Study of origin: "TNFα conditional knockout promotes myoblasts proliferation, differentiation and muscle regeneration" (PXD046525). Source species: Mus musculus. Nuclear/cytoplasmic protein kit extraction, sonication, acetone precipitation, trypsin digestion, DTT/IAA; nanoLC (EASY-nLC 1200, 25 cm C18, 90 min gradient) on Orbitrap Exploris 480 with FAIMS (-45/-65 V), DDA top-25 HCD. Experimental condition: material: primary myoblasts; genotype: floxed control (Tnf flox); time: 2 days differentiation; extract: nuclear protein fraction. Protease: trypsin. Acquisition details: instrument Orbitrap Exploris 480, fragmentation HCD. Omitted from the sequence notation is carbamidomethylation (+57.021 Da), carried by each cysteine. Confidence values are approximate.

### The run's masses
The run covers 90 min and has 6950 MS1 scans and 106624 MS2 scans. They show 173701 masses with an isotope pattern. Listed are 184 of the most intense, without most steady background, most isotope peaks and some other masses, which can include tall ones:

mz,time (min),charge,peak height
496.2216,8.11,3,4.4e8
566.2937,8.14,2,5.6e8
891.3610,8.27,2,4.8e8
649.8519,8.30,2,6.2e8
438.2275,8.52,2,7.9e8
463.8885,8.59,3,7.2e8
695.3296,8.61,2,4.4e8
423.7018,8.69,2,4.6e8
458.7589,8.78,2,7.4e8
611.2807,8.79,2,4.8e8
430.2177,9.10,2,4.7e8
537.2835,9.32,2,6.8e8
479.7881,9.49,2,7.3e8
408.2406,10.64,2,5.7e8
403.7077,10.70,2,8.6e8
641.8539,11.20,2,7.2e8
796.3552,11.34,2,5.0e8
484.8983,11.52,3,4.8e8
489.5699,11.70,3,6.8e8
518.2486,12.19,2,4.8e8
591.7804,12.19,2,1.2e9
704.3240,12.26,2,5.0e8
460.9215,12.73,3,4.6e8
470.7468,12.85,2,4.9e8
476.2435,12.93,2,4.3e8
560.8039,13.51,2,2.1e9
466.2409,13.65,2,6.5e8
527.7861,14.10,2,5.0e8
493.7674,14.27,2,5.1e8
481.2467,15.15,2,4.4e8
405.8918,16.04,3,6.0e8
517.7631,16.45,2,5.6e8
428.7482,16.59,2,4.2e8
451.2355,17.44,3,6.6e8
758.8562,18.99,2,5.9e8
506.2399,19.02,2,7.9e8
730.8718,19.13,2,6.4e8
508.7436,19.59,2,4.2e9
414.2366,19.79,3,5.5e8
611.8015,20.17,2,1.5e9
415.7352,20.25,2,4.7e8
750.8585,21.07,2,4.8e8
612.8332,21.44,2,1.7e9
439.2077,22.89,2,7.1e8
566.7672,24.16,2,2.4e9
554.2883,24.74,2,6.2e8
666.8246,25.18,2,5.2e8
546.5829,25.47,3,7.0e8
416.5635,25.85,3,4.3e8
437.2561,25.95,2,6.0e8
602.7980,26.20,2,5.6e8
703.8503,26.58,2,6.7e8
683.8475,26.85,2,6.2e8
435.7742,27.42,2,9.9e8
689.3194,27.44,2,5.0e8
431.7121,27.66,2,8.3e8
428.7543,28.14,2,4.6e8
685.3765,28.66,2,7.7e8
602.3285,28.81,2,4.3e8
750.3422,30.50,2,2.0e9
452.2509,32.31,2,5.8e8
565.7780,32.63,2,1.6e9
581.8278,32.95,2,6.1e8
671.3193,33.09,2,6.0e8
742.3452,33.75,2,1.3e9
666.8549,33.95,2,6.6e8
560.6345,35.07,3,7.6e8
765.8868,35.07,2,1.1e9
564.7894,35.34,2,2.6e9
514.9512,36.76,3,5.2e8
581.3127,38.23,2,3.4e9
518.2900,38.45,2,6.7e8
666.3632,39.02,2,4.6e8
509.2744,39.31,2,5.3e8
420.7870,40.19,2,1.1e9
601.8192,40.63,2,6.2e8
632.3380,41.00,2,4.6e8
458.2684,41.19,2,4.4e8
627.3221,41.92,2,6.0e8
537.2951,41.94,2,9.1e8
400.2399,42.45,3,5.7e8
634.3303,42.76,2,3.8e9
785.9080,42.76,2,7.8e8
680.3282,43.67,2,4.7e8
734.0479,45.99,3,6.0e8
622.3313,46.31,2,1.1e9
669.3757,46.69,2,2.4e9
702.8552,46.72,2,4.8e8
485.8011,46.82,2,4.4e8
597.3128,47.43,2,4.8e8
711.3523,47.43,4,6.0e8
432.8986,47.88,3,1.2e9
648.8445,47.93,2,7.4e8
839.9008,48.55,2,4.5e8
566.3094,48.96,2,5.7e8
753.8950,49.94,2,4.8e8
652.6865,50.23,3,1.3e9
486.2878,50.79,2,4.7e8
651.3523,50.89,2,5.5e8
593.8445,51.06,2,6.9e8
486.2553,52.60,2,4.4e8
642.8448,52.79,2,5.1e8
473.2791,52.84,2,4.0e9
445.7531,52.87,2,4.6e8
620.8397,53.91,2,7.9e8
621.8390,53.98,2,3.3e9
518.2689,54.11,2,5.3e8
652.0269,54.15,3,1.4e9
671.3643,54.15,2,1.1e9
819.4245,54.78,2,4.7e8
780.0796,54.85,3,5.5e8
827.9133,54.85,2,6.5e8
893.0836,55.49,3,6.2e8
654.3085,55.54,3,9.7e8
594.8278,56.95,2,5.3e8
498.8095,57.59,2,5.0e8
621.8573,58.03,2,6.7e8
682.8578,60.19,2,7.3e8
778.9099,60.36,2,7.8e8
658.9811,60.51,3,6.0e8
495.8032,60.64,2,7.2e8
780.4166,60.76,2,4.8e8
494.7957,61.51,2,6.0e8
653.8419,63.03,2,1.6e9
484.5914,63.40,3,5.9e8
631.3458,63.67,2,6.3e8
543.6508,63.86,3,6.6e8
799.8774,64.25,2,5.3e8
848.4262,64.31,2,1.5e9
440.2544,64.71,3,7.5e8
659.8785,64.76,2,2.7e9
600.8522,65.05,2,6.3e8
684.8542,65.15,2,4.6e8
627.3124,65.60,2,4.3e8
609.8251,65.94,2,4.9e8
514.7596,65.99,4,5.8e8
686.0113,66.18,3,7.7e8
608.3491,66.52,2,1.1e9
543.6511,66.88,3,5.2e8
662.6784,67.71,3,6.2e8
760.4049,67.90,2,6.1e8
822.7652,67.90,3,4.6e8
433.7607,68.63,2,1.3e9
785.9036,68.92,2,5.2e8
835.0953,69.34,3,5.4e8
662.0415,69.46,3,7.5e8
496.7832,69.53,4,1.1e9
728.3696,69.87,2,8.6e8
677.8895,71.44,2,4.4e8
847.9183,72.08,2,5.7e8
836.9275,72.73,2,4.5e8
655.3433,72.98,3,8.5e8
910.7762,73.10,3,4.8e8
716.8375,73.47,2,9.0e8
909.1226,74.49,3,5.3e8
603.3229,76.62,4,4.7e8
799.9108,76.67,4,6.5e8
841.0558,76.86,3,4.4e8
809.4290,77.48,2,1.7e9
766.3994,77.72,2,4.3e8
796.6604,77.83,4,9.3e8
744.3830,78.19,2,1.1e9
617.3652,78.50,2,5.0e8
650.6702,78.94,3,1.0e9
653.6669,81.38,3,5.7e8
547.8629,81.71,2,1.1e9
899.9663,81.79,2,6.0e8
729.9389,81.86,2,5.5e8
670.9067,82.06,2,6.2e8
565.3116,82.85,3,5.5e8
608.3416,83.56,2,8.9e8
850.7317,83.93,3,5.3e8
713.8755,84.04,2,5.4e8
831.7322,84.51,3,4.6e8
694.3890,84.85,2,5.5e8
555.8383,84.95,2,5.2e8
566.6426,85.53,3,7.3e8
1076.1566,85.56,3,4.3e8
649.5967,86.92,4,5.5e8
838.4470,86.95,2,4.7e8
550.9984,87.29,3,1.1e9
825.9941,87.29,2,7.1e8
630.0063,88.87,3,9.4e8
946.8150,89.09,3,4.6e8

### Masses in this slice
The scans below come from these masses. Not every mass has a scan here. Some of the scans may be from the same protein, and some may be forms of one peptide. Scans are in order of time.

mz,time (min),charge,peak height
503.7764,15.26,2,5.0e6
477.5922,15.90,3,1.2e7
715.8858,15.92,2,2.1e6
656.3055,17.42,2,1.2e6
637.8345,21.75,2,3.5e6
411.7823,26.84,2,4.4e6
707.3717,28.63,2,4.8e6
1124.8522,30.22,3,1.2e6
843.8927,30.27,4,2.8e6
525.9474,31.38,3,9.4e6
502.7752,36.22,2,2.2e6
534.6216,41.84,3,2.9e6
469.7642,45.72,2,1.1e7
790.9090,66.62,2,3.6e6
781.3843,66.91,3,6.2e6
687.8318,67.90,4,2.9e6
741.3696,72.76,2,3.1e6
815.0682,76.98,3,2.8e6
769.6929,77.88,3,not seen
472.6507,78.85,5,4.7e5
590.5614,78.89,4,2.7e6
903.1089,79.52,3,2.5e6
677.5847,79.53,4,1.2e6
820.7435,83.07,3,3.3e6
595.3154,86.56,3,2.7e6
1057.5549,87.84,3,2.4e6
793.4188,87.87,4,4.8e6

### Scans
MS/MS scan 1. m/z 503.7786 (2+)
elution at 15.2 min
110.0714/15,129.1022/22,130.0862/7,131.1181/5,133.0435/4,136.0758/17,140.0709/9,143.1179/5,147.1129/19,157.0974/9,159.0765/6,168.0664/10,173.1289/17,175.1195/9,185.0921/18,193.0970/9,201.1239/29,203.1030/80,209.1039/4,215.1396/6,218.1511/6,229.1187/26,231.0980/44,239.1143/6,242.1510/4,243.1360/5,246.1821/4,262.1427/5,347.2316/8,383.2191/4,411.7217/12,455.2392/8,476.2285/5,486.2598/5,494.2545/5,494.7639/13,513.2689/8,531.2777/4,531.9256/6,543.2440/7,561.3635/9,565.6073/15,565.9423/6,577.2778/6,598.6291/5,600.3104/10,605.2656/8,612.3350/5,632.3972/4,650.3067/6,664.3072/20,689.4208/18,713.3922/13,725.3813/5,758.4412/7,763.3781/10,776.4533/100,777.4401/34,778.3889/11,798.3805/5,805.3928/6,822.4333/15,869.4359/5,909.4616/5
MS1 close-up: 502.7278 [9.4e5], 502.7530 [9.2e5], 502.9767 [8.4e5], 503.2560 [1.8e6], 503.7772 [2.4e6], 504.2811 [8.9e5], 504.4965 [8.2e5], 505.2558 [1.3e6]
Interpretation: TESGATLTVK (0.90)
Marked peaks: 776.4533 is y(8)+, 203.1030 is a(2)+, 231.0980 is b(2)+, 129.1022 is y(1)-H2O+, 147.1129 is y(1)+, 689.4208 is y(7)+, 561.3635 is y(5)+, 347.2316 is y(3)+, 130.0862 is y(1)-NH3+, 758.4412 is y(8)-H2O+, 246.1821 is y(2)+, 632.3972 is y(6)+

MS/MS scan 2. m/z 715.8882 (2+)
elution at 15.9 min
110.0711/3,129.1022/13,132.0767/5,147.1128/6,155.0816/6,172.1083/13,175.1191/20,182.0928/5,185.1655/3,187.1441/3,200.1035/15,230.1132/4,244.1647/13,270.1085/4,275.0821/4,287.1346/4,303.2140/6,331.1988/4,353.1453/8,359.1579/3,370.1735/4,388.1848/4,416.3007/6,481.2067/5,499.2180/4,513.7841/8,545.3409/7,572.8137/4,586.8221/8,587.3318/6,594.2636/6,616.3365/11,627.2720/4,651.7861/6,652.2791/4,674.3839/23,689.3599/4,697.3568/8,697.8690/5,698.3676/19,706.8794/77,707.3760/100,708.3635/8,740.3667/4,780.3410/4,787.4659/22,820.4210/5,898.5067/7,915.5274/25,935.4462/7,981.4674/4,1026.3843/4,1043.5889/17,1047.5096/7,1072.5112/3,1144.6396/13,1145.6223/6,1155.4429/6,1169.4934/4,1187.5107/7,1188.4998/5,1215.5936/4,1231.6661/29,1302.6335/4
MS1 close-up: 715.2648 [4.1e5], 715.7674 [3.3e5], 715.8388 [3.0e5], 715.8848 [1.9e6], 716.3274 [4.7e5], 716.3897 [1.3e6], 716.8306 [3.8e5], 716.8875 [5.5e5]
Interpretation: QASTQQIEELKR (0.99)
Marked peaks: 707.3760 is prec-NH3++, 706.8794 is prec-H2O++, 1231.6661 is y(10)+, 915.5274 is y(7)+, 674.3839 is y(5)+, 787.4659 is y(6)+, 175.1191 is y(1)+, 1043.5889 is y(8)+, 200.1035 is b(2)+, 1144.6396 is y(9)+, 172.1083 is a(2)+, 616.3365 is y(10)++, 513.7841 is y(8)-NH3++, 545.3409 is y(4)+, 898.5067 is y(7)-NH3+, 303.2140 is y(2)+, 416.3007 is y(3)+, 182.0928 is b(2)-H2O+, 388.1848 is b(4)+, 627.2720 is b(6)-NH3+, 499.2180 is b(5)-NH3+, 370.1735 is b(4)-H2O+, 230.1132 is TQ internal, 287.1346 is b(3)+, 270.1085 is b(3)-NH3+

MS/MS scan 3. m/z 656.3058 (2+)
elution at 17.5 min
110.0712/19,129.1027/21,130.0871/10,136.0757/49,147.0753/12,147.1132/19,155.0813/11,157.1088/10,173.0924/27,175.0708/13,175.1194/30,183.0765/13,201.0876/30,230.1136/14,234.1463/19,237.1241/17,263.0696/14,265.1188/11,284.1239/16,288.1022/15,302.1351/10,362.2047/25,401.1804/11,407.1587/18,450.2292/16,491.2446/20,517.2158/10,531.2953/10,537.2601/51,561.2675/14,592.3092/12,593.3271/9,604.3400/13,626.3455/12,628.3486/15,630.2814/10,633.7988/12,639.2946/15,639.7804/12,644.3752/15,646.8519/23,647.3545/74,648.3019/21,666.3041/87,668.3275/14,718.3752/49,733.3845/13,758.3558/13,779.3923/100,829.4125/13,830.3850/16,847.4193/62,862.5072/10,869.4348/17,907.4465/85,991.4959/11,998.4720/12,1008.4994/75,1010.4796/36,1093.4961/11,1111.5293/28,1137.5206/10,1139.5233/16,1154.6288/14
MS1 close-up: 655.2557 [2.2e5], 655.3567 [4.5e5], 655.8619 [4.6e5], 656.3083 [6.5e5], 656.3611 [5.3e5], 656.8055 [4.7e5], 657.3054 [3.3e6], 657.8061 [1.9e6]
Interpretation: EATYENLEQSK (0.99)
Marked peaks: 847.4193 is y(7)+, 718.3752 is y(6)+, 136.0757 is imm(Y), 1010.4796 is y(8)+, 201.0876 is b(2)+, 1111.5293 is y(9)+, 173.0924 is a(2)+, 362.2047 is y(3)+, 129.1027 is y(1)-H2O+, 491.2446 is y(4)+, 234.1463 is y(2)+, 147.1132 is y(1)+, 284.1239 is b(3)-H2O+, 830.3850 is y(7)-NH3+, 183.0765 is b(2)-H2O+, 829.4125 is y(7)-H2O+, 302.1351 is b(3)+, 130.0871 is y(1)-NH3+
Another precursor seems to contribute: SSMTQLESSTSR [z=2] - 175.0708 is b(2)+, 175.1194 is y(1)+, 407.1587 is b(4)+, 450.2292 is y(4)+, 648.3019 is b(6)+, 666.3041 is y(6)+, 779.3923 is y(7)+, 907.4465 is y(8)+, 1008.4994 is y(9)+

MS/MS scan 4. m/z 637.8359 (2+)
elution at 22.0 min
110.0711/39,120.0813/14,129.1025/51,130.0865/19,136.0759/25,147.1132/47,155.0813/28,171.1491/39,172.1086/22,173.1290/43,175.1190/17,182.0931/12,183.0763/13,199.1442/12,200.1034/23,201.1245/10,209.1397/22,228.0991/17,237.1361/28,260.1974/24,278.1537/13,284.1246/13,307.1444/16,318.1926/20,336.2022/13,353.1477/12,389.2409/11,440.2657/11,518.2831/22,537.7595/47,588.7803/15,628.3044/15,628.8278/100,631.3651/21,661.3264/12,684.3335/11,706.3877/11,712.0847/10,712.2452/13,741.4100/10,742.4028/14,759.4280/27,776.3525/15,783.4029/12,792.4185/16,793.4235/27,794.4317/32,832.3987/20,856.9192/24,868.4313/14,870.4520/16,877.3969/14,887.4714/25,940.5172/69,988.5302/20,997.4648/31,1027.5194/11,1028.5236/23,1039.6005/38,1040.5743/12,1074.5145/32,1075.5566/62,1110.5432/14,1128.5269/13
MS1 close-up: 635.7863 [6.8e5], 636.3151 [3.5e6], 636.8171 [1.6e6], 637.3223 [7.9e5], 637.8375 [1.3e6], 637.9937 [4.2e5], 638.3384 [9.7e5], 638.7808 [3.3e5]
Relative to scan 2, this peptide measures about 156.10 Da lighter. Shared peaks include scan 2's b(2)+. Moved by the same mass: that scan's y(2)+ to 147.1132 (y(1)+ here), y(3)+ to 260.1974 (y(2)+ here), y(4)+ to 389.2409 (y(3)+ here), y(5)+ to 518.2831 (y(4)+ here), y(6)+ to 631.3651 (y(5)+ here).
Interpretation: QASTQQIEELK (0.99)
Marked peaks: 628.8278 is prec-H2O++, 1075.5566 is y(9)+, 129.1025 is y(1)-H2O+, 147.1132 is y(1)+, 997.4648 is b(9)-H2O+, 759.4280 is y(6)+, 260.1974 is y(2)+, 200.1034 is b(2)+, 172.1086 is a(2)+, 518.2831 is y(4)+, 631.3651 is y(5)+, 988.5302 is y(8)+, 130.0865 is y(1)-NH3+, 870.4520 is y(7)-NH3+, 742.4028 is y(6)-NH3+, 1110.5432 is b(10)-H2O+, 183.0763 is b(2)-NH3+, 182.0931 is b(2)-H2O+, 389.2409 is y(3)+, 741.4100 is y(6)-H2O+

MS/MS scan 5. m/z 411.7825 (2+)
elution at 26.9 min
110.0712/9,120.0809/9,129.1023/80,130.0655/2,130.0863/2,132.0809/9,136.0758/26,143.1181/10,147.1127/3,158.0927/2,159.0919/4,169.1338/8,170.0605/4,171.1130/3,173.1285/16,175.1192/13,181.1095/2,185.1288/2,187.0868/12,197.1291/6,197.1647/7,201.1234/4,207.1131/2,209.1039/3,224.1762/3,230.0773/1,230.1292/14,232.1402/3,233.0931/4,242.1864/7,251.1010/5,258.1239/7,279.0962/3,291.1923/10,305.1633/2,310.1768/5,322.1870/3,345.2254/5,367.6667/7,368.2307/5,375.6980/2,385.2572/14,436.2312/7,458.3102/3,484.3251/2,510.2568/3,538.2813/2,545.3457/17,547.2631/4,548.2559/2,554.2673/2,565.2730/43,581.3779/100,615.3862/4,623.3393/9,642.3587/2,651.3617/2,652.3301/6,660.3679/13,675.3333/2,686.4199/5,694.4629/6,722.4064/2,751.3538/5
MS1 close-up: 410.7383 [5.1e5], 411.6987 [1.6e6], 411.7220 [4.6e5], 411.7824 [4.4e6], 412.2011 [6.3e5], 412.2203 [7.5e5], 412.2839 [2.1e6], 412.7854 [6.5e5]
Interpretation: KIPVPLR (0.98)
Marked peaks: 581.3779 is y(5)+, 385.2572 is y(3)+, 175.1192 is y(1)+, 291.1923 is y(5)++, 242.1864 is b(2)+, 694.4629 is y(6)+, 368.2307 is y(3)-NH3+, 224.1762 is b(2)-H2O+, 484.3251 is y(4)+, 158.0927 is y(1)-NH3+

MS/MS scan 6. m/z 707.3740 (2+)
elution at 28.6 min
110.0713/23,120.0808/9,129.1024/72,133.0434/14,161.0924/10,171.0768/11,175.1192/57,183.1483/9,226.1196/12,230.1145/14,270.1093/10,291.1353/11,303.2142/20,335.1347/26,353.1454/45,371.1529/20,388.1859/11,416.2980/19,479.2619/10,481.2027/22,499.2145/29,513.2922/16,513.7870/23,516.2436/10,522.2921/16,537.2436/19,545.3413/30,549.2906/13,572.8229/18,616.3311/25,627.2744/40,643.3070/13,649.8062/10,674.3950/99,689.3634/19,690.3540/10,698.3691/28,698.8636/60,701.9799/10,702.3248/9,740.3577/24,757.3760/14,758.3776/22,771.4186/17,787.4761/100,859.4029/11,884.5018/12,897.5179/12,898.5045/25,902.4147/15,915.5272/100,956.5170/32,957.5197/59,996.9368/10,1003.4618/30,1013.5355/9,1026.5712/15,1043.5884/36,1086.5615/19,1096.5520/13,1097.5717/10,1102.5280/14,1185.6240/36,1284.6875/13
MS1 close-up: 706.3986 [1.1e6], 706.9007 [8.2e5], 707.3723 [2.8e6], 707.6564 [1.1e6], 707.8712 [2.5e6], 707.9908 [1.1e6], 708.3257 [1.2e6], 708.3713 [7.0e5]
Relative to scan 2, this peptide measures about 17.03 Da lighter. Shared peaks include that scan's y(1)+, y(2)+, y(3)+, y(4)+, y(6)+, y(7)+, y(8)+ and y(10)++. Moved by the same mass: that scan's b(3)+ to 270.1093, b(4)+ to 371.1529.
Interpretation: [Gln->pyro-Glu]-QASTQQIEELKR (0.99)
Marked peaks: 915.5272 is y(7)+, 787.4761 is y(6)+, 698.8636 is prec-NH3++, 175.1192 is y(1)+, 353.1454 is b(4)-H2O+, 627.2744 is b(6)+, 1043.5884 is y(8)+, 545.3413 is y(4)+, 499.2145 is b(5)+, 698.3691 is prec-H2O++, 898.5045 is y(7)-NH3+, 616.3311 is y(10)++, 740.3577 is b(7)+, 513.7870 is y(8)-NH3++, 481.2027 is b(5)-H2O+, 303.2142 is y(2)+, 371.1529 is b(4)+, 416.2980 is y(3)+, 572.8229 is y(9)++, 513.2922 is y(8)-H2O++, 522.2921 is y(8)++, 1026.5712 is y(8)-NH3+, 230.1145 is TQ internal, 1284.6875 is y(11)-H2O+, 897.5179 is y(7)-H2O+, 388.1859 is ASTQ internal, 270.1093 is b(3)+
Another precursor seems to contribute: KCVDINECVTDLHTCTR [z=3] - 537.2436 is y(4)+, 859.4029 is b(7)+, 902.4147 is y(7)+, 1003.4618 is y(8)+, 1102.5280 is y(9)+

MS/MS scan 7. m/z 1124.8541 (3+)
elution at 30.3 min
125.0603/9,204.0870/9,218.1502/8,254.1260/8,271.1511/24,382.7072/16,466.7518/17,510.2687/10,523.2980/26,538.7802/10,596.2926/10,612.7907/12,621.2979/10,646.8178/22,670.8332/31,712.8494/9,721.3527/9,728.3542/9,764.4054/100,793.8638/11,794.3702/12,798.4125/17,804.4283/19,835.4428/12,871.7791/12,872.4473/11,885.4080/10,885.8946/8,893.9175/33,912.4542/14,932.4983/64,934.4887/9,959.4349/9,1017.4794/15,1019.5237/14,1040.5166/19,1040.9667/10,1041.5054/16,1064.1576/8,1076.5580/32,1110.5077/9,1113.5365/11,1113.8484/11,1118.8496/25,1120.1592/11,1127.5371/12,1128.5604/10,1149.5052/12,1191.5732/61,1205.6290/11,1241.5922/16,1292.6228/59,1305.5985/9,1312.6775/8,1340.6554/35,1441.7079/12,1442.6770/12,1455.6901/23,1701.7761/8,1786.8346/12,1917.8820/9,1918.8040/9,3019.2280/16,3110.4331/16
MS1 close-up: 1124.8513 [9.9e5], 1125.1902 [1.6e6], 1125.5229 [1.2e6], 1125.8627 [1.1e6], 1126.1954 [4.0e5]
Interpretation: NRPETSLNQSNVTTEDMYTN[Deamidated]GSPAPGSPAHAK (0.99)
Marked peaks: 764.4054 is y(8)+, 932.4983 is y(10)+, 1191.5732 is y(13)+, 1292.6228 is y(14)+, 1340.6554 is b(12)+, 893.9175 is b(16)++, 1076.5580 is y(12)+, 670.8332 is b(12)++, 523.2980 is y(5)+, 1118.8496 is prec-H2O+++, 271.1511 is b(2)+, 1455.6901 is y(15)+, 646.8178 is y(14)++, 1040.5166 is b(9)+, 798.4125 is b(7)+, 466.7518 is y(10)++, 382.7072 is y(8)++, 1241.5922 is b(11)+, 912.4542 is b(8)+, 1019.5237 is y(11)+, 1441.7079 is b(13)+, 612.7907 is b(11)-NH3++, 1786.8346 is b(16)+, 835.4428 is y(9)+, 794.3702 is y(16)++ iso1, 1127.5371 is b(10)+, 793.8638 is y(16)++, 538.7802 is y(12)++, 1040.9667 is b(18)++, 885.4080 is b(16)-NH3++, 510.2687 is y(11)++, 621.2979 is b(11)++, 596.2926 is y(13)++, 959.4349 is b(17)++, 712.8494 is b(13)-NH3++, 1917.8820 is b(17)+, 721.3527 is b(13)++, 1110.5077 is b(10)-NH3+, 728.3542 is y(15)++, 218.1502 is y(2)+, 1701.7761 is y(17)+, 254.1260 is b(2)-NH3+

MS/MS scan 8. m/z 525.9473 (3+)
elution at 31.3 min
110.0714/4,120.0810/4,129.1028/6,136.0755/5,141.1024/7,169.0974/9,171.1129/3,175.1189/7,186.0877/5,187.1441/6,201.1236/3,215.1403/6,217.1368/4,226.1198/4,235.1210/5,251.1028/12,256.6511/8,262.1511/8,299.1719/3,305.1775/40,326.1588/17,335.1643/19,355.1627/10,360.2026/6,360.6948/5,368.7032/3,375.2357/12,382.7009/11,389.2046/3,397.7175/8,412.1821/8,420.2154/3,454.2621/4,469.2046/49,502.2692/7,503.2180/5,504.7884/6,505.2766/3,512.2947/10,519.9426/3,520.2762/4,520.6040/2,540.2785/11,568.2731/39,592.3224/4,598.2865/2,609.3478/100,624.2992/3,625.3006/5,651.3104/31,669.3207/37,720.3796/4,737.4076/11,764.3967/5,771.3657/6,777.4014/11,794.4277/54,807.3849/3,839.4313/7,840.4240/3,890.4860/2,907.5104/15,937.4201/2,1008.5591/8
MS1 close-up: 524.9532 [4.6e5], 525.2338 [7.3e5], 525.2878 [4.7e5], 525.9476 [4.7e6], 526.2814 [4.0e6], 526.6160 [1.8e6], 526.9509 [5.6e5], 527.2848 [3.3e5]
Interpretation: [Delta:H(2)C(2)]-AGGEAGVTLGQPHLSR (0.90)
Marked peaks: 609.3478 is y(5)+, 794.4277 is y(7)+, 469.2046 is b(6)+, 305.1775 is y(5)++, 568.2731 is b(7)+, 669.3207 is b(8)+, 651.3104 is b(8)-H2O+, 907.5104 is y(8)+, 375.2357 is y(3)+, 777.4014 is y(7)-NH3+, 737.4076 is y(6)+, 540.2785 is a(7)+, 512.2947 is y(4)+, 1008.5591 is y(9)+, 256.6511 is y(4)++, 397.7175 is y(7)++, 262.1511 is y(2)+, 412.1821 is b(5)+, 175.1189 is y(1)+, 839.4313 is b(10)+, 187.1441 is TL-CO internal, 215.1403 is TL internal, 360.2026 is y(6)-H2O++, 504.7884 is y(9)++, 360.6948 is y(6)-NH3++, 186.0877 is GQ internal, 235.1210 is PH internal, 764.3967 is b(9)-H2O+, 592.3224 is y(5)-NH3+, 110.0714 is imm(H), 520.2762 is prec-NH3+++, 454.2621 is y(8)++, 226.1198 is QP internal, 720.3796 is y(6)-NH3+, 171.1129 is LG internal, 519.9426 is prec-H2O+++, 389.2046 is y(7)-NH3++, 201.1236 is VT internal, 299.1719 is LGQ internal, 890.4860 is y(8)-NH3+

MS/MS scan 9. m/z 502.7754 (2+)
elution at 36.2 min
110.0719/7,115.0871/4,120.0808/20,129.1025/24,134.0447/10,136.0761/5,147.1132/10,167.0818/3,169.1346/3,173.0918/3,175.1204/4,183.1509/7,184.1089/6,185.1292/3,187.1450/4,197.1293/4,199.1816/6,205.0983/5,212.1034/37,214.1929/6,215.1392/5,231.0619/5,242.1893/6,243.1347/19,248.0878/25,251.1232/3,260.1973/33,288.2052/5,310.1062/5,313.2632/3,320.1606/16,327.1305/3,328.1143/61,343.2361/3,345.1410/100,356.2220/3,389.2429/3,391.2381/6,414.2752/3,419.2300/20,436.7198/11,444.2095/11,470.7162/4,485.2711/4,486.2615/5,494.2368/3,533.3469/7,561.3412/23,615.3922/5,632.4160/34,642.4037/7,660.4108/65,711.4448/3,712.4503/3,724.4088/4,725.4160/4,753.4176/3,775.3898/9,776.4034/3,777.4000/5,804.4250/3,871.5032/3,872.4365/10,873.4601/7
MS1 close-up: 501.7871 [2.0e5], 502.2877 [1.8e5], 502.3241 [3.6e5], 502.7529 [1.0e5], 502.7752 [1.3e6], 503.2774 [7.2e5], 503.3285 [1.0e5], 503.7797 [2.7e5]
Interpretation: KITAFVPND (0.99)
Marked peaks: 345.1410 is y(3)+, 660.4108 is b(6)+, 328.1143 is y(3)-NH3+, 212.1034 is PN internal, 632.4160 is a(6)+, 248.0878 is y(2)+, 561.3412 is b(5)+, 419.2300 is TAFV internal, 120.0808 is imm(F), 320.1606 is TAF internal, 444.2095 is y(4)+, 134.0447 is y(1)+, 642.4037 is b(6)-H2O+, 533.3469 is a(5)+, 214.1929 is a(2)+, 242.1893 is b(2)+, 184.1089 is PN-CO internal, 231.0619 is y(2)-NH3+, 215.1392 is IT internal, 197.1293 is VP internal, 187.1450 is IT-CO internal, 414.2752 is b(4)+, 327.1305 is y(3)-H2O+, 871.5032 is b(8)+, 169.1346 is VP-CO internal, 343.2361 is b(3)+, 173.0918 is TA internal

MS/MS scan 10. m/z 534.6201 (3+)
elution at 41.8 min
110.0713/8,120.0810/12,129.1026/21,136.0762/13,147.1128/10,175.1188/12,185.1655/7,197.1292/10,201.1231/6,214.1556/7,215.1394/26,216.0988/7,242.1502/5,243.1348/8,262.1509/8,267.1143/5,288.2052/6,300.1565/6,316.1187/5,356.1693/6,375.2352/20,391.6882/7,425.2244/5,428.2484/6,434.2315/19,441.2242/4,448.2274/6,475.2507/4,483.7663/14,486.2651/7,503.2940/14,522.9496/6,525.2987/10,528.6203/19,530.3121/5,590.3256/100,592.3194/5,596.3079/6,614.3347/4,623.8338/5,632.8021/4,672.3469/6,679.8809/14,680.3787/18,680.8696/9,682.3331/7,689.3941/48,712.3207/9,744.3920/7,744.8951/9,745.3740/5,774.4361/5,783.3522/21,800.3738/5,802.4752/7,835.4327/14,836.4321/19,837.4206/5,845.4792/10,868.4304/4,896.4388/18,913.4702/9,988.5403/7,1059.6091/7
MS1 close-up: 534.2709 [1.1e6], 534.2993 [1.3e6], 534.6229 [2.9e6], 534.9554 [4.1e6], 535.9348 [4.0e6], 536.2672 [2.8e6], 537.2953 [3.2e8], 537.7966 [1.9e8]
Interpretation: QLDEKDALVSQLSR (0.99)
Marked peaks: 590.3256 is y(5)+, 689.3941 is y(6)+, 783.3522 is b(7)-NH3+, 375.2352 is y(3)+, 528.6203 is prec-H2O+++, 896.4388 is b(8)-NH3+, 503.2940 is y(4)+, 175.1188 is y(1)+, 913.4702 is b(8)+, 712.3207 is b(6)-NH3+, 262.1509 is y(2)+, 988.5403 is y(9)+, 214.1556 is a(2)+, 391.6882 is b(7)-H2O++, 486.2651 is y(4)-NH3+, 216.0988 is SQ internal, 802.4752 is y(7)+, 672.3469 is y(12)-NH3++, 448.2274 is b(8)-H2O++, 300.1565 is DAL internal, 356.1693 is b(6)-H2O++, 596.3079 is b(5)-H2O+, 201.1231 is LS internal, 428.2484 is KDAL internal, 800.3738 is b(7)+, 242.1502 is b(2)+, 614.3347 is y(11)-H2O++

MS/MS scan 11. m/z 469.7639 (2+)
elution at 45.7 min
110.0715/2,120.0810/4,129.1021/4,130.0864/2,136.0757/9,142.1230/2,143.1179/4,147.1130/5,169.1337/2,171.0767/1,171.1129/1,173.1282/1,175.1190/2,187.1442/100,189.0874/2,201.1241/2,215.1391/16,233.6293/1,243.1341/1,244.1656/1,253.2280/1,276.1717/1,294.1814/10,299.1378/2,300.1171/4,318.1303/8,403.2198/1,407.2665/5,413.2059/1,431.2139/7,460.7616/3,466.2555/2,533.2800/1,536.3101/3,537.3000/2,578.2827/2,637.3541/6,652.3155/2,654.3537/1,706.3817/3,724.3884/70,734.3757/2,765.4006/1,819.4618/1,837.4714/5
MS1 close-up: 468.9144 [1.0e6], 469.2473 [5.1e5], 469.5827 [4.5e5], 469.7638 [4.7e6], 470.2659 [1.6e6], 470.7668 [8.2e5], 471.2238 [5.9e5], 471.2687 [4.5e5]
Interpretation: TLSTELFK (0.99)
Marked peaks: 187.1442 is a(2)+, 724.3884 is y(6)+, 215.1391 is b(2)+, 294.1814 is y(2)+, 318.1303 is STE internal, 431.2139 is LSTE internal, 637.3541 is y(5)+, 147.1130 is y(1)+, 837.4714 is y(7)+, 407.2665 is y(3)+, 129.1021 is y(1)-H2O+, 120.0810 is imm(F), 300.1171 is STE-H2O internal, 536.3101 is y(4)+, 460.7616 is prec-H2O++, 706.3817 is y(6)-H2O+, 201.1241 is LS internal, 130.0864 is y(1)-NH3+, 189.0874 is ST internal, 403.2198 is b(4)+, 171.0767 is ST-H2O internal, 173.1282 is LS-CO internal, 276.1717 is y(2)-H2O+, 243.1341 is EL internal, 819.4618 is y(7)-H2O+

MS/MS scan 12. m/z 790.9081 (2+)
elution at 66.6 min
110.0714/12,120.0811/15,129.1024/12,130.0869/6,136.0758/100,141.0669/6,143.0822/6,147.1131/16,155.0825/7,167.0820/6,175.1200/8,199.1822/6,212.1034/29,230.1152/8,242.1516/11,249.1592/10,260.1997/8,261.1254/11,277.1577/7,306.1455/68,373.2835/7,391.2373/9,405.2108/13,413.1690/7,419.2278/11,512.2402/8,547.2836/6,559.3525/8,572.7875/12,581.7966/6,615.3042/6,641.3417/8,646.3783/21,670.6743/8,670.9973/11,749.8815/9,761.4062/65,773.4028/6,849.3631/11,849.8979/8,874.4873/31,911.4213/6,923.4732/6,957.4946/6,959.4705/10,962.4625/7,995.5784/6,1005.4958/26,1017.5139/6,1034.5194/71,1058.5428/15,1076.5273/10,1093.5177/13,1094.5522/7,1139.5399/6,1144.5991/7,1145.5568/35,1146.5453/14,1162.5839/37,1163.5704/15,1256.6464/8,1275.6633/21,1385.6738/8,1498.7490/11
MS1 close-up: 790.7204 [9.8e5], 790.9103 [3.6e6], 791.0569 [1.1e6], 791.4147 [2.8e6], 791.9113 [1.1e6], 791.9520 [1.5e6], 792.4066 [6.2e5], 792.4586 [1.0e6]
Interpretation: AAYLQCLN[Deamidated]SADLLK (0.99)
Marked peaks: 136.0758 is imm(Y), 1034.5194 is y(9)+, 306.1455 is b(3)+, 761.4062 is y(7)+, 1162.5839 is y(10)+, 1145.5568 is y(10)-NH3+, 874.4873 is y(8)+, 646.3783 is y(6)+, 1275.6633 is y(11)+, 147.1131 is y(1)+, 1093.5177 is b(10)+, 572.7875 is y(10)-H2O++, 129.1024 is y(1)-H2O+, 242.1516 is LQ internal, 419.2278 is b(4)+, 249.1592 is YL-CO internal, 391.2373 is a(4)+, 260.1997 is y(2)+, 559.3525 is y(5)+, 277.1577 is YL internal, 373.2835 is y(3)+, 547.2836 is b(5)+, 143.0822 is b(2)+, 581.7966 is y(10)++, 130.0869 is y(1)-NH3+

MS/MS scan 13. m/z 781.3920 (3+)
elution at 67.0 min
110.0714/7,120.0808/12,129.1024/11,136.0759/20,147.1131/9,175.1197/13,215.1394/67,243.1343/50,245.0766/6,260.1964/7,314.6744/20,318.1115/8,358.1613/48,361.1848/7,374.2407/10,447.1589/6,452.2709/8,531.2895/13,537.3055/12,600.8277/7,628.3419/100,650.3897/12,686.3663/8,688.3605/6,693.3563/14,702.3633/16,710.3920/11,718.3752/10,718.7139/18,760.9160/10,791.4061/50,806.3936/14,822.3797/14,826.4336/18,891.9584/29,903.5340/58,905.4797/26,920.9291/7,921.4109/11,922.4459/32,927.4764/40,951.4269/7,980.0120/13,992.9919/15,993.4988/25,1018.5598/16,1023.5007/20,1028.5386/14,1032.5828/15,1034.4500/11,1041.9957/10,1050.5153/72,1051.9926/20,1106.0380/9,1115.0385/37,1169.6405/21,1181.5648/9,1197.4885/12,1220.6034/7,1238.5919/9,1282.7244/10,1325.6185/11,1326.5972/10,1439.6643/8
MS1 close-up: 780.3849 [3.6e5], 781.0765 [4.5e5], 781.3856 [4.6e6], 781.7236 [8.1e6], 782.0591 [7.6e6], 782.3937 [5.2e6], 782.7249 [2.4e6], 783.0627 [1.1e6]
Interpretation: IEDMAMMTHLHEPGVLYNLK (0.90)
Marked peaks: 1050.5153 is y(18)++, 215.1394 is a(2)+, 903.5340 is y(8)+, 243.1343 is b(2)+, 358.1613 is b(3)+, 927.4764 is y(16)++, 1115.0385 is y(19)++, 891.9584 is y(15)++, 993.4988 is y(17)++ iso1, 1169.6405 is y(10)+, 136.0759 is imm(Y), 826.4336 is y(14)++, 992.9919 is y(17)++, 1032.5828 is y(9)+, 650.3897 is y(5)+, 537.3055 is y(4)+, 129.1024 is y(1)-H2O+, 710.3920 is y(12)++, 374.2407 is y(3)+, 760.9160 is y(13)++, 1282.7244 is y(11)+, 1106.0380 is y(19)-H2O++, 147.1131 is y(1)+, 318.1115 is DMA internal, 452.2709 is y(8)++, 110.0714 is imm(H), 260.1964 is y(2)+, 447.1589 is EDMA internal, 245.0766 is ED internal

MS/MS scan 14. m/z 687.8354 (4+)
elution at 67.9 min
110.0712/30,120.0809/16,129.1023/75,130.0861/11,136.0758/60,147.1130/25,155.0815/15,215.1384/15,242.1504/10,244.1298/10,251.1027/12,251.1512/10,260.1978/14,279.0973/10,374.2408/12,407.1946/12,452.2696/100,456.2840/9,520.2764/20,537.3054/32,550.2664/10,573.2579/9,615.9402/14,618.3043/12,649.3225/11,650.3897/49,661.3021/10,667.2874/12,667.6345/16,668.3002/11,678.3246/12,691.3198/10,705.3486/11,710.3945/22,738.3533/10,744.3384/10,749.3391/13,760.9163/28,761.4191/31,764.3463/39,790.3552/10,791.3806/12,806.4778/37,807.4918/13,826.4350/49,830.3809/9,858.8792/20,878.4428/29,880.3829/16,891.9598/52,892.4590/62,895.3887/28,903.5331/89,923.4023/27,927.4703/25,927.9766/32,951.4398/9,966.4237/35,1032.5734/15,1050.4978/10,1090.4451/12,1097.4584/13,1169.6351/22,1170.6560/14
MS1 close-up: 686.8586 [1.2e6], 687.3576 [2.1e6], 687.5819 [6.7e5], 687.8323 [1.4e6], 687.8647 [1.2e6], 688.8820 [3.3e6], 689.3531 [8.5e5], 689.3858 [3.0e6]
Against scan 13, this peptide measures about 406.16 Da heavier. Shared peaks include scan 13's y(9)+, y(10)+, y(12)++, y(13)++, y(14)++, y(15)++, y(16)++ and y(18)++.
Interpretation: YDKIEDMAMMTHLHEPGVLYNLK (0.99)
Marked peaks: 452.2696 is y(8)++, 903.5331 is y(8)+, 129.1023 is y(1)-H2O+, 892.4590 is y(15)++ iso1, 136.0758 is imm(Y), 891.9598 is y(15)++, 826.4350 is y(14)++, 650.3897 is y(5)+, 764.3463 is b(6)+, 806.4778 is y(7)+, 966.4237 is b(8)+, 927.9766 is y(16)++ iso1, 537.3054 is y(4)+, 761.4191 is y(13)++ iso1, 110.0712 is imm(H), 760.9163 is y(13)++, 895.3887 is b(7)+, 923.4023 is b(15)++, 147.1130 is y(1)+, 927.4703 is y(16)++, 1169.6351 is y(10)+, 710.3945 is y(12)++, 520.2764 is b(4)+, 858.8792 is b(14)++, 1032.5734 is y(9)+, 155.0815 is PG internal, 260.1978 is y(2)+, 615.9402 is b(15)+++, 1097.4584 is b(9)+, 374.2408 is y(3)+, 667.2874 is b(17)+++, 407.1946 is b(3)+, 251.1027 is a(2)+, 130.0861 is y(1)-NH3+, 649.3225 is b(5)+, 1050.4978 is y(18)++, 244.1298 is DK internal, 790.3552 is b(13)++, 279.0973 is b(2)+, 251.1512 is HL internal, 830.3809 is b(21)+++

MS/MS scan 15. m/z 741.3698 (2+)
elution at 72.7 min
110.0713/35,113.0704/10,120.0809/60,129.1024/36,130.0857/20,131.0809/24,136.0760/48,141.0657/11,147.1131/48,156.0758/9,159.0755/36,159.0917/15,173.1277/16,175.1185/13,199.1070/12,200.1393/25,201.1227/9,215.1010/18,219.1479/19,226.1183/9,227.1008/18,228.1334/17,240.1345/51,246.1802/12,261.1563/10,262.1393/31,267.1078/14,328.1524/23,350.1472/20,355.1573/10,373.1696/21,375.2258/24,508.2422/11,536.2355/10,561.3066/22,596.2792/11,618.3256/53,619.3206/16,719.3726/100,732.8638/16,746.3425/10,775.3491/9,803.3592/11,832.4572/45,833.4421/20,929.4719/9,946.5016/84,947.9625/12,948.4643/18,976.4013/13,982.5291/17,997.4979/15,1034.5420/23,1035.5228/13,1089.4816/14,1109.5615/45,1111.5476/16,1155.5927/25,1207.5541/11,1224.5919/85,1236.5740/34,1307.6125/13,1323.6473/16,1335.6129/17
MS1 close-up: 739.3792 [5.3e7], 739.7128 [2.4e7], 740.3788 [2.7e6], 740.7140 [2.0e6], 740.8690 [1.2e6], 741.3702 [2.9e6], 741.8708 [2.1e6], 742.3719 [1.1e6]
Interpretation: GTVDYNITGWLDK (0.99)
Marked peaks: 719.3726 is y(6)+, 1224.5919 is y(10)+, 946.5016 is y(8)+, 618.3256 is y(5)+, 240.1345 is b(3)-H2O+, 147.1131 is y(1)+, 136.0760 is imm(Y), 1109.5615 is y(9)+, 832.4572 is y(7)+, 129.1024 is y(1)-H2O+, 159.0755 is b(2)+, 262.1393 is y(2)+, 200.1393 is NI-CO internal, 375.2258 is y(3)+, 131.0809 is a(2)+, 561.3066 is y(4)+, 373.1696 is b(4)+, 130.0857 is y(1)-NH3+, 215.1010 is VD internal, 1335.6129 is b(12)+, 228.1334 is NI internal, 173.1277 is TV-CO internal, 1323.6473 is y(11)+, 732.8638 is prec-NH3++, 159.0917 is imm(W), 141.0657 is b(2)-H2O+, 508.2422 is a(5)+, 1207.5541 is y(10)-NH3+, 746.3425 is b(7)-NH3+, 536.2355 is b(5)+, 355.1573 is b(4)-H2O+, 929.4719 is y(8)-NH3+, 201.1227 is TV internal

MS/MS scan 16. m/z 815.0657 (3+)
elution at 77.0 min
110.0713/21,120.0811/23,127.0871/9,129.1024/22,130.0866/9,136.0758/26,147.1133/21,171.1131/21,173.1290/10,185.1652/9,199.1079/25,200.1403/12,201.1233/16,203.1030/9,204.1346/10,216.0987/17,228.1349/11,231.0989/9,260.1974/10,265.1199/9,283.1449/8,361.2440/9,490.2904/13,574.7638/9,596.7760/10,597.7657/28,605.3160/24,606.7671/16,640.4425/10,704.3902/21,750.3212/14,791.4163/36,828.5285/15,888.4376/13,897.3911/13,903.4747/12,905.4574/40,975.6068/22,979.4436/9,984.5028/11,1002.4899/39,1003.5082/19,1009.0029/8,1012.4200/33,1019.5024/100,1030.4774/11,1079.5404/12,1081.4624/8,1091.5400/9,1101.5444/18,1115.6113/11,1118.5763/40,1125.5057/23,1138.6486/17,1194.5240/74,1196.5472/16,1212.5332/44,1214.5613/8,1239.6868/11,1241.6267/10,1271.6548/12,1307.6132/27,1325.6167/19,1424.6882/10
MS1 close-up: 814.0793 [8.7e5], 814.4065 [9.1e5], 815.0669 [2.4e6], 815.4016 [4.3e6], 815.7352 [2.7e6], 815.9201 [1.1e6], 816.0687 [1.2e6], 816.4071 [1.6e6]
Interpretation: SQYAHYFDLSLVNNSVDETLK (0.99)
Marked peaks: 1019.5024 is y(9)+, 1194.5240 is b(10)-H2O+, 1212.5332 is b(10)+, 1118.5763 is y(10)+, 905.4574 is y(8)+, 791.4163 is y(7)+, 1012.4200 is b(8)+, 597.7657 is b(10)-H2O++, 1307.6132 is b(11)-H2O+, 136.0758 is imm(Y), 605.3160 is y(5)+, 1125.5057 is b(9)+, 120.0811 is imm(F), 129.1024 is y(1)-H2O+, 704.3902 is y(6)+, 110.0713 is imm(H), 147.1133 is y(1)+, 1325.6167 is b(11)+, 1101.5444 is y(10)-NH3+, 216.0987 is b(2)+, 606.7671 is b(10)++, 201.1233 is LS internal, 750.3212 is b(6)+, 888.4376 is y(8)-NH3+, 490.2904 is y(4)+, 897.3911 is b(7)+, 260.1974 is y(2)+, 173.1290 is LS-CO internal, 1424.6882 is b(12)+, 231.0989 is ET internal, 361.2440 is y(3)+, 203.1030 is ET-CO internal, 130.0866 is y(1)-NH3+

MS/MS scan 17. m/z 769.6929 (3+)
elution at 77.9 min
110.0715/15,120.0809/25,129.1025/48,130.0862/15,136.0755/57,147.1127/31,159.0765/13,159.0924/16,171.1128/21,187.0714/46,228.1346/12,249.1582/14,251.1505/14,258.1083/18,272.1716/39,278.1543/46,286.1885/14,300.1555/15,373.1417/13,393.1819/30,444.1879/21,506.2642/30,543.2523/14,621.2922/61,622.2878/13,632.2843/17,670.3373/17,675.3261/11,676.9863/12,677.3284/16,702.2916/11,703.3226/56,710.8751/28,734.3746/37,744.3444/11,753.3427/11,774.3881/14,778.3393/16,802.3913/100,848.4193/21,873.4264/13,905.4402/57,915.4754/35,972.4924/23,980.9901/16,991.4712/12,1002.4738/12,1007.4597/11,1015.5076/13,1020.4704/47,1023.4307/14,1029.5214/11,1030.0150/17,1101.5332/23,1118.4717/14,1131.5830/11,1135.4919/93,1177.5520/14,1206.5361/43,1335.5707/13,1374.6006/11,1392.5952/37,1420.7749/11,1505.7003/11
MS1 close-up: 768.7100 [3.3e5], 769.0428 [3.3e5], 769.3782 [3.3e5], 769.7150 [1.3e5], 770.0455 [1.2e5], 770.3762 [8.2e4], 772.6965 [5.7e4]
Interpretation: MKDWAAVLGEADDGNLDLDMK (0.99)
Marked peaks: 802.3913 is b(7)+, 1135.4919 is y(10)+, 621.2922 is y(5)+, 905.4402 is y(8)+, 703.3226 is b(6)+, 129.1025 is y(1)-H2O+, 1020.4704 is y(9)+, 278.1543 is y(2)+, 187.0714 is GE internal, 1206.5361 is y(11)+, 1392.5952 is y(13)+, 734.3746 is y(6)+, 915.4754 is b(8)+, 147.1127 is y(1)+, 393.1819 is y(3)+, 506.2642 is y(4)+, 1101.5332 is b(10)+, 972.4924 is b(9)+, 444.1879 is DWAA internal, 171.1128 is AV internal, 848.4193 is y(7)+, 258.1083 is GEA internal, 632.2843 is b(5)+, 778.3393 is b(15)-H2O++, 159.0924 is imm(W), 130.0862 is y(1)-NH3+, 300.1555 is LGE internal, 1118.4717 is y(10)-NH3+, 159.0765 is GE-CO internal, 1335.5707 is y(12)+, 228.1346 is NL internal, 744.3444 is y(14)-H2O++, 753.3427 is y(14)++, 675.3261 is a(6)+

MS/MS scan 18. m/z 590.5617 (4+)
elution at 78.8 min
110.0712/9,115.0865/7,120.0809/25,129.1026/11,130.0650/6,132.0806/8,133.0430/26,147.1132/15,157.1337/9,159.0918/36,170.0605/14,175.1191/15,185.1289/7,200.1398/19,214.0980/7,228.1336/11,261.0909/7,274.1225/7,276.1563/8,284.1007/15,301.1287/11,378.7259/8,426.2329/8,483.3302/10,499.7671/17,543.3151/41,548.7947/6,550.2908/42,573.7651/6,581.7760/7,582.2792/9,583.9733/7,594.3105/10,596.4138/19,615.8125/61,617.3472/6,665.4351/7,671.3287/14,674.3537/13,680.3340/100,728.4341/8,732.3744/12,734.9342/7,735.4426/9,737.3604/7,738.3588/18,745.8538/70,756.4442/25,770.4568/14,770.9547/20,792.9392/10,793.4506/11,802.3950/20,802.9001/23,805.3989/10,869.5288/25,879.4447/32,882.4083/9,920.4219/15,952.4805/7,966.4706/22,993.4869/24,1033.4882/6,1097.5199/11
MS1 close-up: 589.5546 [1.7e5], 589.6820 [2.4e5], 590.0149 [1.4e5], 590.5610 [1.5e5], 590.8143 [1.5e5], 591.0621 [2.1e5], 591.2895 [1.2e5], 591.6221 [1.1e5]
Interpretation: KIQLLCLMEMTFTRPANHR (0.99)
Marked peaks: 680.3340 is y(11)++, 745.8538 is y(12)++, 615.8125 is y(10)++, 550.2908 is y(9)++, 133.0430 is imm(C(cam)), 120.0809 is imm(F), 756.4442 is b(6)+, 869.5288 is b(7)+, 802.9001 is y(13)++ iso1, 802.3950 is y(13)++, 596.4138 is b(5)+, 499.7671 is y(8)++, 175.1191 is y(1)+, 671.3287 is y(11)-H2O++, 483.3302 is b(4)+, 594.3105 is y(5)+, 110.0712 is imm(H), 882.4083 is y(14)++, 426.2329 is y(7)++, 378.7259 is b(6)++, 274.1225 is LC internal, 261.0909 is ME internal
Another precursor seems to contribute: AAVMHDILDMMPEGIK [z=3] - 147.1132 is y(1)+, 543.3151 is y(5)+, 674.3537 is y(6)+, 738.3588 is b(7)+, 805.3989 is y(7)+, 920.4219 is y(8)+, 966.4706 is b(9)+, 1097.5199 is b(10)+

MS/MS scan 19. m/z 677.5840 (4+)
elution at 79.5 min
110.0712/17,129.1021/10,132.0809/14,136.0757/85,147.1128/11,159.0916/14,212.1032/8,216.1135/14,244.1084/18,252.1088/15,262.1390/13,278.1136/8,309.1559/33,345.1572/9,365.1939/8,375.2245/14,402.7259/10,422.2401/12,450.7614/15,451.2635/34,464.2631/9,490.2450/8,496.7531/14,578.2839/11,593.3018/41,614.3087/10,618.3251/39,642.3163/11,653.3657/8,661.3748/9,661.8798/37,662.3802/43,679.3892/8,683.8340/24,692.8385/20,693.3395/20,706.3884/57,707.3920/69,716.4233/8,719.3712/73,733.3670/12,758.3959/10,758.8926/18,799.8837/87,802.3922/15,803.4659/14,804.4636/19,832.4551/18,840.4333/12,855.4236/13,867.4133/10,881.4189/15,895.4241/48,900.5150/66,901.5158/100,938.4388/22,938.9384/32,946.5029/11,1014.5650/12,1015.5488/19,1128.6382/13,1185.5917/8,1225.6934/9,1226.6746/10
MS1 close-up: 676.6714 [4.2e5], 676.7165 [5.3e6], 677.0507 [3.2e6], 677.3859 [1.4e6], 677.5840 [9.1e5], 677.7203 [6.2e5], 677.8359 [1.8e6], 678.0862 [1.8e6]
Relative to scan 15, this peptide measures about 1225.58 Da heavier. Shared peaks include scan 15's y(1)+, y(2)+, y(3)+, y(5)+, y(6)+, y(7)+ and y(8)+.
Interpretation: AEAHFSLVHYAGTVDYNITGWLDK (0.99)
Marked peaks: 799.8837 is b(15)++, 136.0757 is imm(Y), 719.3712 is y(6)+, 618.3251 is y(5)+, 938.9384 is b(17)++ iso1, 683.8340 is b(13)-H2O++, 938.4388 is b(17)++, 693.3395 is b(13)++ iso1, 692.8385 is b(13)++, 832.4551 is y(7)+, 110.0712 is imm(H), 881.4189 is b(16)++, 375.2245 is y(3)+, 496.7531 is b(9)++, 159.0916 is imm(W), 262.1390 is y(2)+, 733.3670 is b(14)-H2O++, 642.3163 is b(12)++, 946.5029 is y(8)+, 578.2839 is b(10)++, 147.1128 is y(1)+, 129.1021 is y(1)-H2O+, 345.1572 is TGW internal
Another precursor seems to contribute: NHLVEIPPNLPSSLVELR [z=3] - 252.1088 is b(2)+, 365.1939 is b(3)+, 464.2631 is b(4)+, 593.3018 is b(5)+, 706.3884 is b(6)+, 803.4659 is y(7)+, 900.5150 is y(8)+

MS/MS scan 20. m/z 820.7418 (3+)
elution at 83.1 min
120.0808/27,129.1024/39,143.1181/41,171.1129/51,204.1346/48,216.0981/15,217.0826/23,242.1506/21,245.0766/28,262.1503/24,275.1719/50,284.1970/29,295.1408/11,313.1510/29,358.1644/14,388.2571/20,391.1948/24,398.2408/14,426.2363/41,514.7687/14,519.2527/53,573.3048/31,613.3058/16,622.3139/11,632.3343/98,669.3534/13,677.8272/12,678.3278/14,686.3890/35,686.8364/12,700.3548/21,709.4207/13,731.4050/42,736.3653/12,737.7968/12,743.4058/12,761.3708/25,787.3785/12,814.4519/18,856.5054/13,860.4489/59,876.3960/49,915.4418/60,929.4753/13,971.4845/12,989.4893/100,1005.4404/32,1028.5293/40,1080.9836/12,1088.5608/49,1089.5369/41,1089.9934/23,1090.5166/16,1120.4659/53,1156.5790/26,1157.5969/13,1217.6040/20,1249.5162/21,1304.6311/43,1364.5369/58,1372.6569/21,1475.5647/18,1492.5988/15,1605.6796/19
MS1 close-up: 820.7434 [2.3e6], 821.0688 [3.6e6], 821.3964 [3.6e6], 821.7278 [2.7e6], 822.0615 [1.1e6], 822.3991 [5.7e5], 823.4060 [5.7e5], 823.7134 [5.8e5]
Interpretation: KLEN[Deamidated]DVSQLQSEVEEVIQESR (0.90)
Marked peaks: 989.4893 is y(8)+, 632.3343 is y(5)+, 915.4418 is b(8)+, 860.4489 is y(7)+, 519.2527 is y(4)+, 1088.5608 is y(9)+, 1304.6311 is y(11)+, 731.4050 is y(6)+, 1028.5293 is b(9)+, 245.0766 is EN[Deamidated] internal, 1156.5790 is b(10)+, 262.1503 is y(2)+, 391.1948 is y(3)+, 217.0826 is SE internal, 1372.6569 is b(12)+, 700.3548 is b(6)+, 242.1506 is QL internal, 1217.6040 is y(10)+, 613.3058 is b(11)-H2O++, 216.0981 is SQ internal, 514.7687 is b(9)++, 678.3278 is b(12)-NH3++, 787.3785 is b(7)+, 677.8272 is b(12)-H2O++, 686.8364 is b(12)++, 736.3653 is b(13)++, 971.4845 is b(17)++, 622.3139 is b(11)++

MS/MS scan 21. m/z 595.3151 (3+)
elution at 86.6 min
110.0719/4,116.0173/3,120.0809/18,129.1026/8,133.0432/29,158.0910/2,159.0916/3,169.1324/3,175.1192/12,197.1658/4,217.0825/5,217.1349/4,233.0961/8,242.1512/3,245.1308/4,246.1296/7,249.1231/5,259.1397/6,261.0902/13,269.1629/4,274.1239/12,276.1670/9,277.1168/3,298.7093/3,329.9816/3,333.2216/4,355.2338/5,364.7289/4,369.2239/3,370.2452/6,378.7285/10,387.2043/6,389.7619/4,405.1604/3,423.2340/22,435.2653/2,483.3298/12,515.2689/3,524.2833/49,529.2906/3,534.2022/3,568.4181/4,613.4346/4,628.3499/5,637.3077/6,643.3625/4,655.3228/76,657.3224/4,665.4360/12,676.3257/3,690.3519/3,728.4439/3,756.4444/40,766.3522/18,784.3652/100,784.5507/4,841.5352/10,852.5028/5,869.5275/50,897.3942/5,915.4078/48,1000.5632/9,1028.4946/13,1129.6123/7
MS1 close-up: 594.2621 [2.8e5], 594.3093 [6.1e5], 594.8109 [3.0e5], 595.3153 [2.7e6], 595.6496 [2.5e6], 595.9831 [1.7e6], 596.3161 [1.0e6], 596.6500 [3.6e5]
Relative to scan 18, the neutral mass is about 575.29 Da lighter. The peaks in common include that scan's b(4)+, b(6)+, b(6)++, b(7)+ and y(1)+.
Interpretation: KIQLLCLMEMTFTR (0.99)
Marked peaks: 784.3652 is y(6)+, 655.3228 is y(5)+, 869.5275 is b(7)+, 524.2833 is y(4)+, 915.4078 is y(7)+, 756.4444 is b(6)+, 133.0432 is imm(C(cam)), 423.2340 is y(3)+, 120.0809 is imm(F), 766.3522 is y(6)-H2O+, 1028.4946 is y(8)+, 261.0902 is ME internal, 483.3298 is b(4)+, 274.1239 is LC internal, 175.1192 is y(1)+, 378.7285 is b(6)++, 841.5352 is a(7)+, 1000.5632 is b(8)+, 276.1670 is y(2)+, 233.0961 is MT internal, 1129.6123 is b(9)+, 246.1296 is LC-CO internal, 370.2452 is b(3)+, 637.3077 is y(5)-H2O+, 387.2043 is LLC internal, 259.1397 is y(2)-NH3+, 897.3942 is y(7)-H2O+, 249.1231 is TF internal, 355.2338 is IQL internal, 852.5028 is b(7)-NH3+, 245.1308 is LM internal, 217.1349 is LM-CO internal, 405.1604 is CLM internal, 298.7093 is b(5)++, 534.2022 is CLME internal, 242.1512 is IQ internal, 515.2689 is QLLC internal, 158.0910 is y(1)-NH3+, 435.2653 is b(7)++

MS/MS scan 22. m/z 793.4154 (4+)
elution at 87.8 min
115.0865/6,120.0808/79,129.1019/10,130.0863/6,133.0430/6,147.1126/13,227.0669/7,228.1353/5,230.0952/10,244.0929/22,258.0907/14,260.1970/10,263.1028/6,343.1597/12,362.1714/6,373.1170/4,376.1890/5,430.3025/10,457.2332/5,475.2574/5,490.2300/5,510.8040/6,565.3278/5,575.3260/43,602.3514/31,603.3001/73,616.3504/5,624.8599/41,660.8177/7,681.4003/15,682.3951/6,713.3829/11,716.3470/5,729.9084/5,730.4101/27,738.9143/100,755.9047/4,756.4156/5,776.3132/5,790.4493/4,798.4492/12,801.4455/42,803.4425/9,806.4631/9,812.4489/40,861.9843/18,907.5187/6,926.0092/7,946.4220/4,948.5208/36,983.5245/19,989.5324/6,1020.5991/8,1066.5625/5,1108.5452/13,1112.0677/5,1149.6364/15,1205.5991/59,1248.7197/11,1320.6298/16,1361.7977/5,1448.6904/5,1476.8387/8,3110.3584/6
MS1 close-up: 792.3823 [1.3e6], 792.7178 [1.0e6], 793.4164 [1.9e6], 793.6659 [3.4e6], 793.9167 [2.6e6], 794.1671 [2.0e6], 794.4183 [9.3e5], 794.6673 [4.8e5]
Interpretation: KLWHQLTLEVLDFVQDPCFAQGDGLIK (0.99)
Marked peaks: 738.9143 is b(12)++, 120.0808 is imm(F), 603.3001 is y(11)++, 1205.5991 is y(11)+, 575.3260 is b(9)++, 801.4455 is y(8)+, 624.8599 is b(10)++, 812.4489 is b(13)++, 948.5208 is y(9)+, 602.3514 is y(6)+, 730.4101 is y(7)+, 244.0929 is QD internal, 983.5245 is b(16)++, 861.9843 is b(14)++, 1320.6298 is y(12)+, 1149.6364 is b(9)+, 681.4003 is b(11)++, 258.0907 is PC internal, 147.1126 is y(1)+, 1108.5452 is y(10)+, 343.1597 is VQD internal, 1248.7197 is b(10)+, 713.3829 is y(7)-NH3+, 430.3025 is y(4)+, 230.0952 is PC-CO internal, 260.1970 is y(2)+, 129.1019 is y(1)-H2O+, 806.4631 is b(6)+, 803.4425 is b(13)-H2O++, 1020.5991 is b(8)+, 926.0092 is b(15)++, 660.8177 is y(12)++, 907.5187 is b(7)+, 263.1028 is DF internal, 510.8040 is b(8)++, 130.0863 is y(1)-NH3+, 133.0430 is imm(C(cam)), 362.1714 is DFV internal, 376.1890 is LDF internal, 490.2300 is DFVQ internal, 228.1353 is VQ internal, 1361.7977 is b(11)+, 1448.6904 is y(13)+, 1112.0677 is b(18)++, 475.2574 is VLDF internal, 616.3504 is b(10)-NH3++, 457.2332 is EVLD internal, 729.9084 is b(12)-H2O++, 565.3278 is b(4)+, 373.1170 is DPC internal

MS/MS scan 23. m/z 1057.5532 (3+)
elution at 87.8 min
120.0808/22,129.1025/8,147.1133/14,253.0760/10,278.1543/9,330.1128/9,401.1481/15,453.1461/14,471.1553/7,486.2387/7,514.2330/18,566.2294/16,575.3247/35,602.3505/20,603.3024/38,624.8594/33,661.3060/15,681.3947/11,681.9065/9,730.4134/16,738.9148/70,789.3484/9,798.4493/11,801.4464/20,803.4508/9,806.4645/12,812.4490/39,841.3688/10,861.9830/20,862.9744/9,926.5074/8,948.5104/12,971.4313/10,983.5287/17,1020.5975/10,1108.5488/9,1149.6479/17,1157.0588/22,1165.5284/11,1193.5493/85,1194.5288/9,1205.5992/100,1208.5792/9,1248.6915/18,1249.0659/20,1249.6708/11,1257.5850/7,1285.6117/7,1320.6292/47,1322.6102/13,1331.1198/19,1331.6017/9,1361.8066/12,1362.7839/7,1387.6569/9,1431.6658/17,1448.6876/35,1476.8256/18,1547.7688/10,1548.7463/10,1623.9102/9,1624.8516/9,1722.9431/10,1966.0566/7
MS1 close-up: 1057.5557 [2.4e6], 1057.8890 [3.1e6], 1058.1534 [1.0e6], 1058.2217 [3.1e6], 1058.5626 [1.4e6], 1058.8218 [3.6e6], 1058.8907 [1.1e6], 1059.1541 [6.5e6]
Same neutral mass as scan 22, in a different charge state and at about the same time. Recurring here: that scan's y(7)+, y(8)+, y(9)+, y(10)+, y(11)+, y(11)++, y(12)+ and y(13)+.
Interpretation: KLWHQLTLEVLDFVQDPCFAQGDGLIK (0.99)
Marked peaks: 1205.5992 is y(11)+, 738.9148 is b(12)++, 1320.6292 is y(12)+, 812.4490 is b(13)++, 603.3024 is y(11)++, 575.3247 is b(9)++, 1448.6876 is y(13)+, 624.8594 is b(10)++, 120.0808 is imm(F), 861.9830 is b(14)++, 801.4464 is y(8)+, 602.3505 is y(6)+, 1476.8256 is b(12)+, 983.5287 is b(16)++, 1431.6658 is y(13)-NH3+, 1149.6479 is b(9)+, 730.4134 is y(7)+, 147.1133 is y(1)+, 1361.8066 is b(11)+, 806.4645 is b(6)+, 948.5104 is y(9)+, 681.3947 is b(11)++, 1020.5975 is b(8)+, 1722.9431 is b(14)+, 1547.7688 is y(14)+, 803.4508 is b(13)-H2O++, 1108.5488 is y(10)+, 1623.9102 is b(13)+, 129.1025 is y(1)-H2O+, 1966.0566 is b(16)+

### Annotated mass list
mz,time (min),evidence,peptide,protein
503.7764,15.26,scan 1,TESGATLTVK,Myh8
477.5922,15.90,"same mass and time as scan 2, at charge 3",QASTQQIEELKR,Myh8
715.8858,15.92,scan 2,QASTQQIEELKR,Myh8
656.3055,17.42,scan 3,EATYENLEQSK,Mia2
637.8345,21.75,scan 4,QASTQQIEELK,Myh8
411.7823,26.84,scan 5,KIPVPLR,Eif2s3y
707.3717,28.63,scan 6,[Gln->pyro-Glu]-QASTQQIEELKR,Myh8
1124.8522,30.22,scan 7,NRPETSLNQSNVTTEDMYTN[Deamidated]GSPAPGSPAHAK,Mpp1
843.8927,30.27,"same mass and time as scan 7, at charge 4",NRPETSLNQSNVTTEDMYTN[Deamidated]GSPAPGSPAHAK,Mpp1
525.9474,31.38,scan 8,[Delta:H(2)C(2)]-AGGEAGVTLGQPHLSR,Eif2s3y
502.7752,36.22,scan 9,KITAFVPND,Rps23
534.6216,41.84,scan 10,QLDEKDALVSQLSR,Myh8
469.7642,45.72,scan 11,TLSTELFK,Myh8
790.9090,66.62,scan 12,AAYLQCLN[Deamidated]SADLLK,Myh8
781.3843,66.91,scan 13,IEDMAMMTHLHEPGVLYNLK,Myh8
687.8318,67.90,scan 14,YDKIEDMAMMTHLHEPGVLYNLK,Myh8
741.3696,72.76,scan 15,GTVDYNITGWLDK,Myh8 (or a close relative)
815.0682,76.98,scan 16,SQYAHYFDLSLVNNSVDETLK,Mpp1
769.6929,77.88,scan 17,MKDWAAVLGEADDGNLDLDMK,Mia2
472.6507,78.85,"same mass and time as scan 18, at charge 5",KIQLLCLMEMTFTRPANHR,Psmd13
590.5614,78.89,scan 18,KIQLLCLMEMTFTRPANHR,Psmd13
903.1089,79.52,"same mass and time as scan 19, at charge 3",AEAHFSLVHYAGTVDYNITGWLDK,Myh8
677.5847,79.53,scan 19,AEAHFSLVHYAGTVDYNITGWLDK,Myh8
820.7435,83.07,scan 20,KLEN[Deamidated]DVSQLQSEVEEVIQESR,Myh8
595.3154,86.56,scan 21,KIQLLCLMEMTFTR,Psmd13
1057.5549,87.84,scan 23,KLWHQLTLEVLDFVQDPCFAQGDGLIK,Psmd13
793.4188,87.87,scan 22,KLWHQLTLEVLDFVQDPCFAQGDGLIK,Psmd13

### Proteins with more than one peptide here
- Scans 1, 2, 4, 6, 10, 11, 12, 13, 14, 15, 19 and 20: 11 peptides of Myosin-8 (Myh8, P13542). These scans cover residues 66-75, 87-109, 387-400, 576-599, 1293-1306, 1309-1320, 1479-1486 and 1732-1752 of its 1937 residues. 1 of the peptides could also come from a close relative.
- Scans 3 and 17: 2 peptides of Melanoma inhibitory activity protein 2 (Mia2, Q91ZV0). These scans cover residues 725-735 and 871-891 of its 1396 residues.
- Scans 5 and 8: 2 peptides of Eukaryotic translation initiation factor 2 subunit 3, Y-linked (Eif2s3y, Q9Z0N2). These scans cover residues 2-17 and 242-248 of its 472 residues.
- Scans 7 and 16: 2 peptides of 55 kDa erythrocyte membrane protein (Mpp1, P70290). These scans cover residues 31-62 and 424-444 of its 466 residues.
- Scans 18, 21, 22 and 23: 3 peptides of 26S proteasome non-ATPase regulatory subunit 13 (Psmd13, Q9WVJ2). These scans cover residues 32-58 and 271-289 of its 376 residues.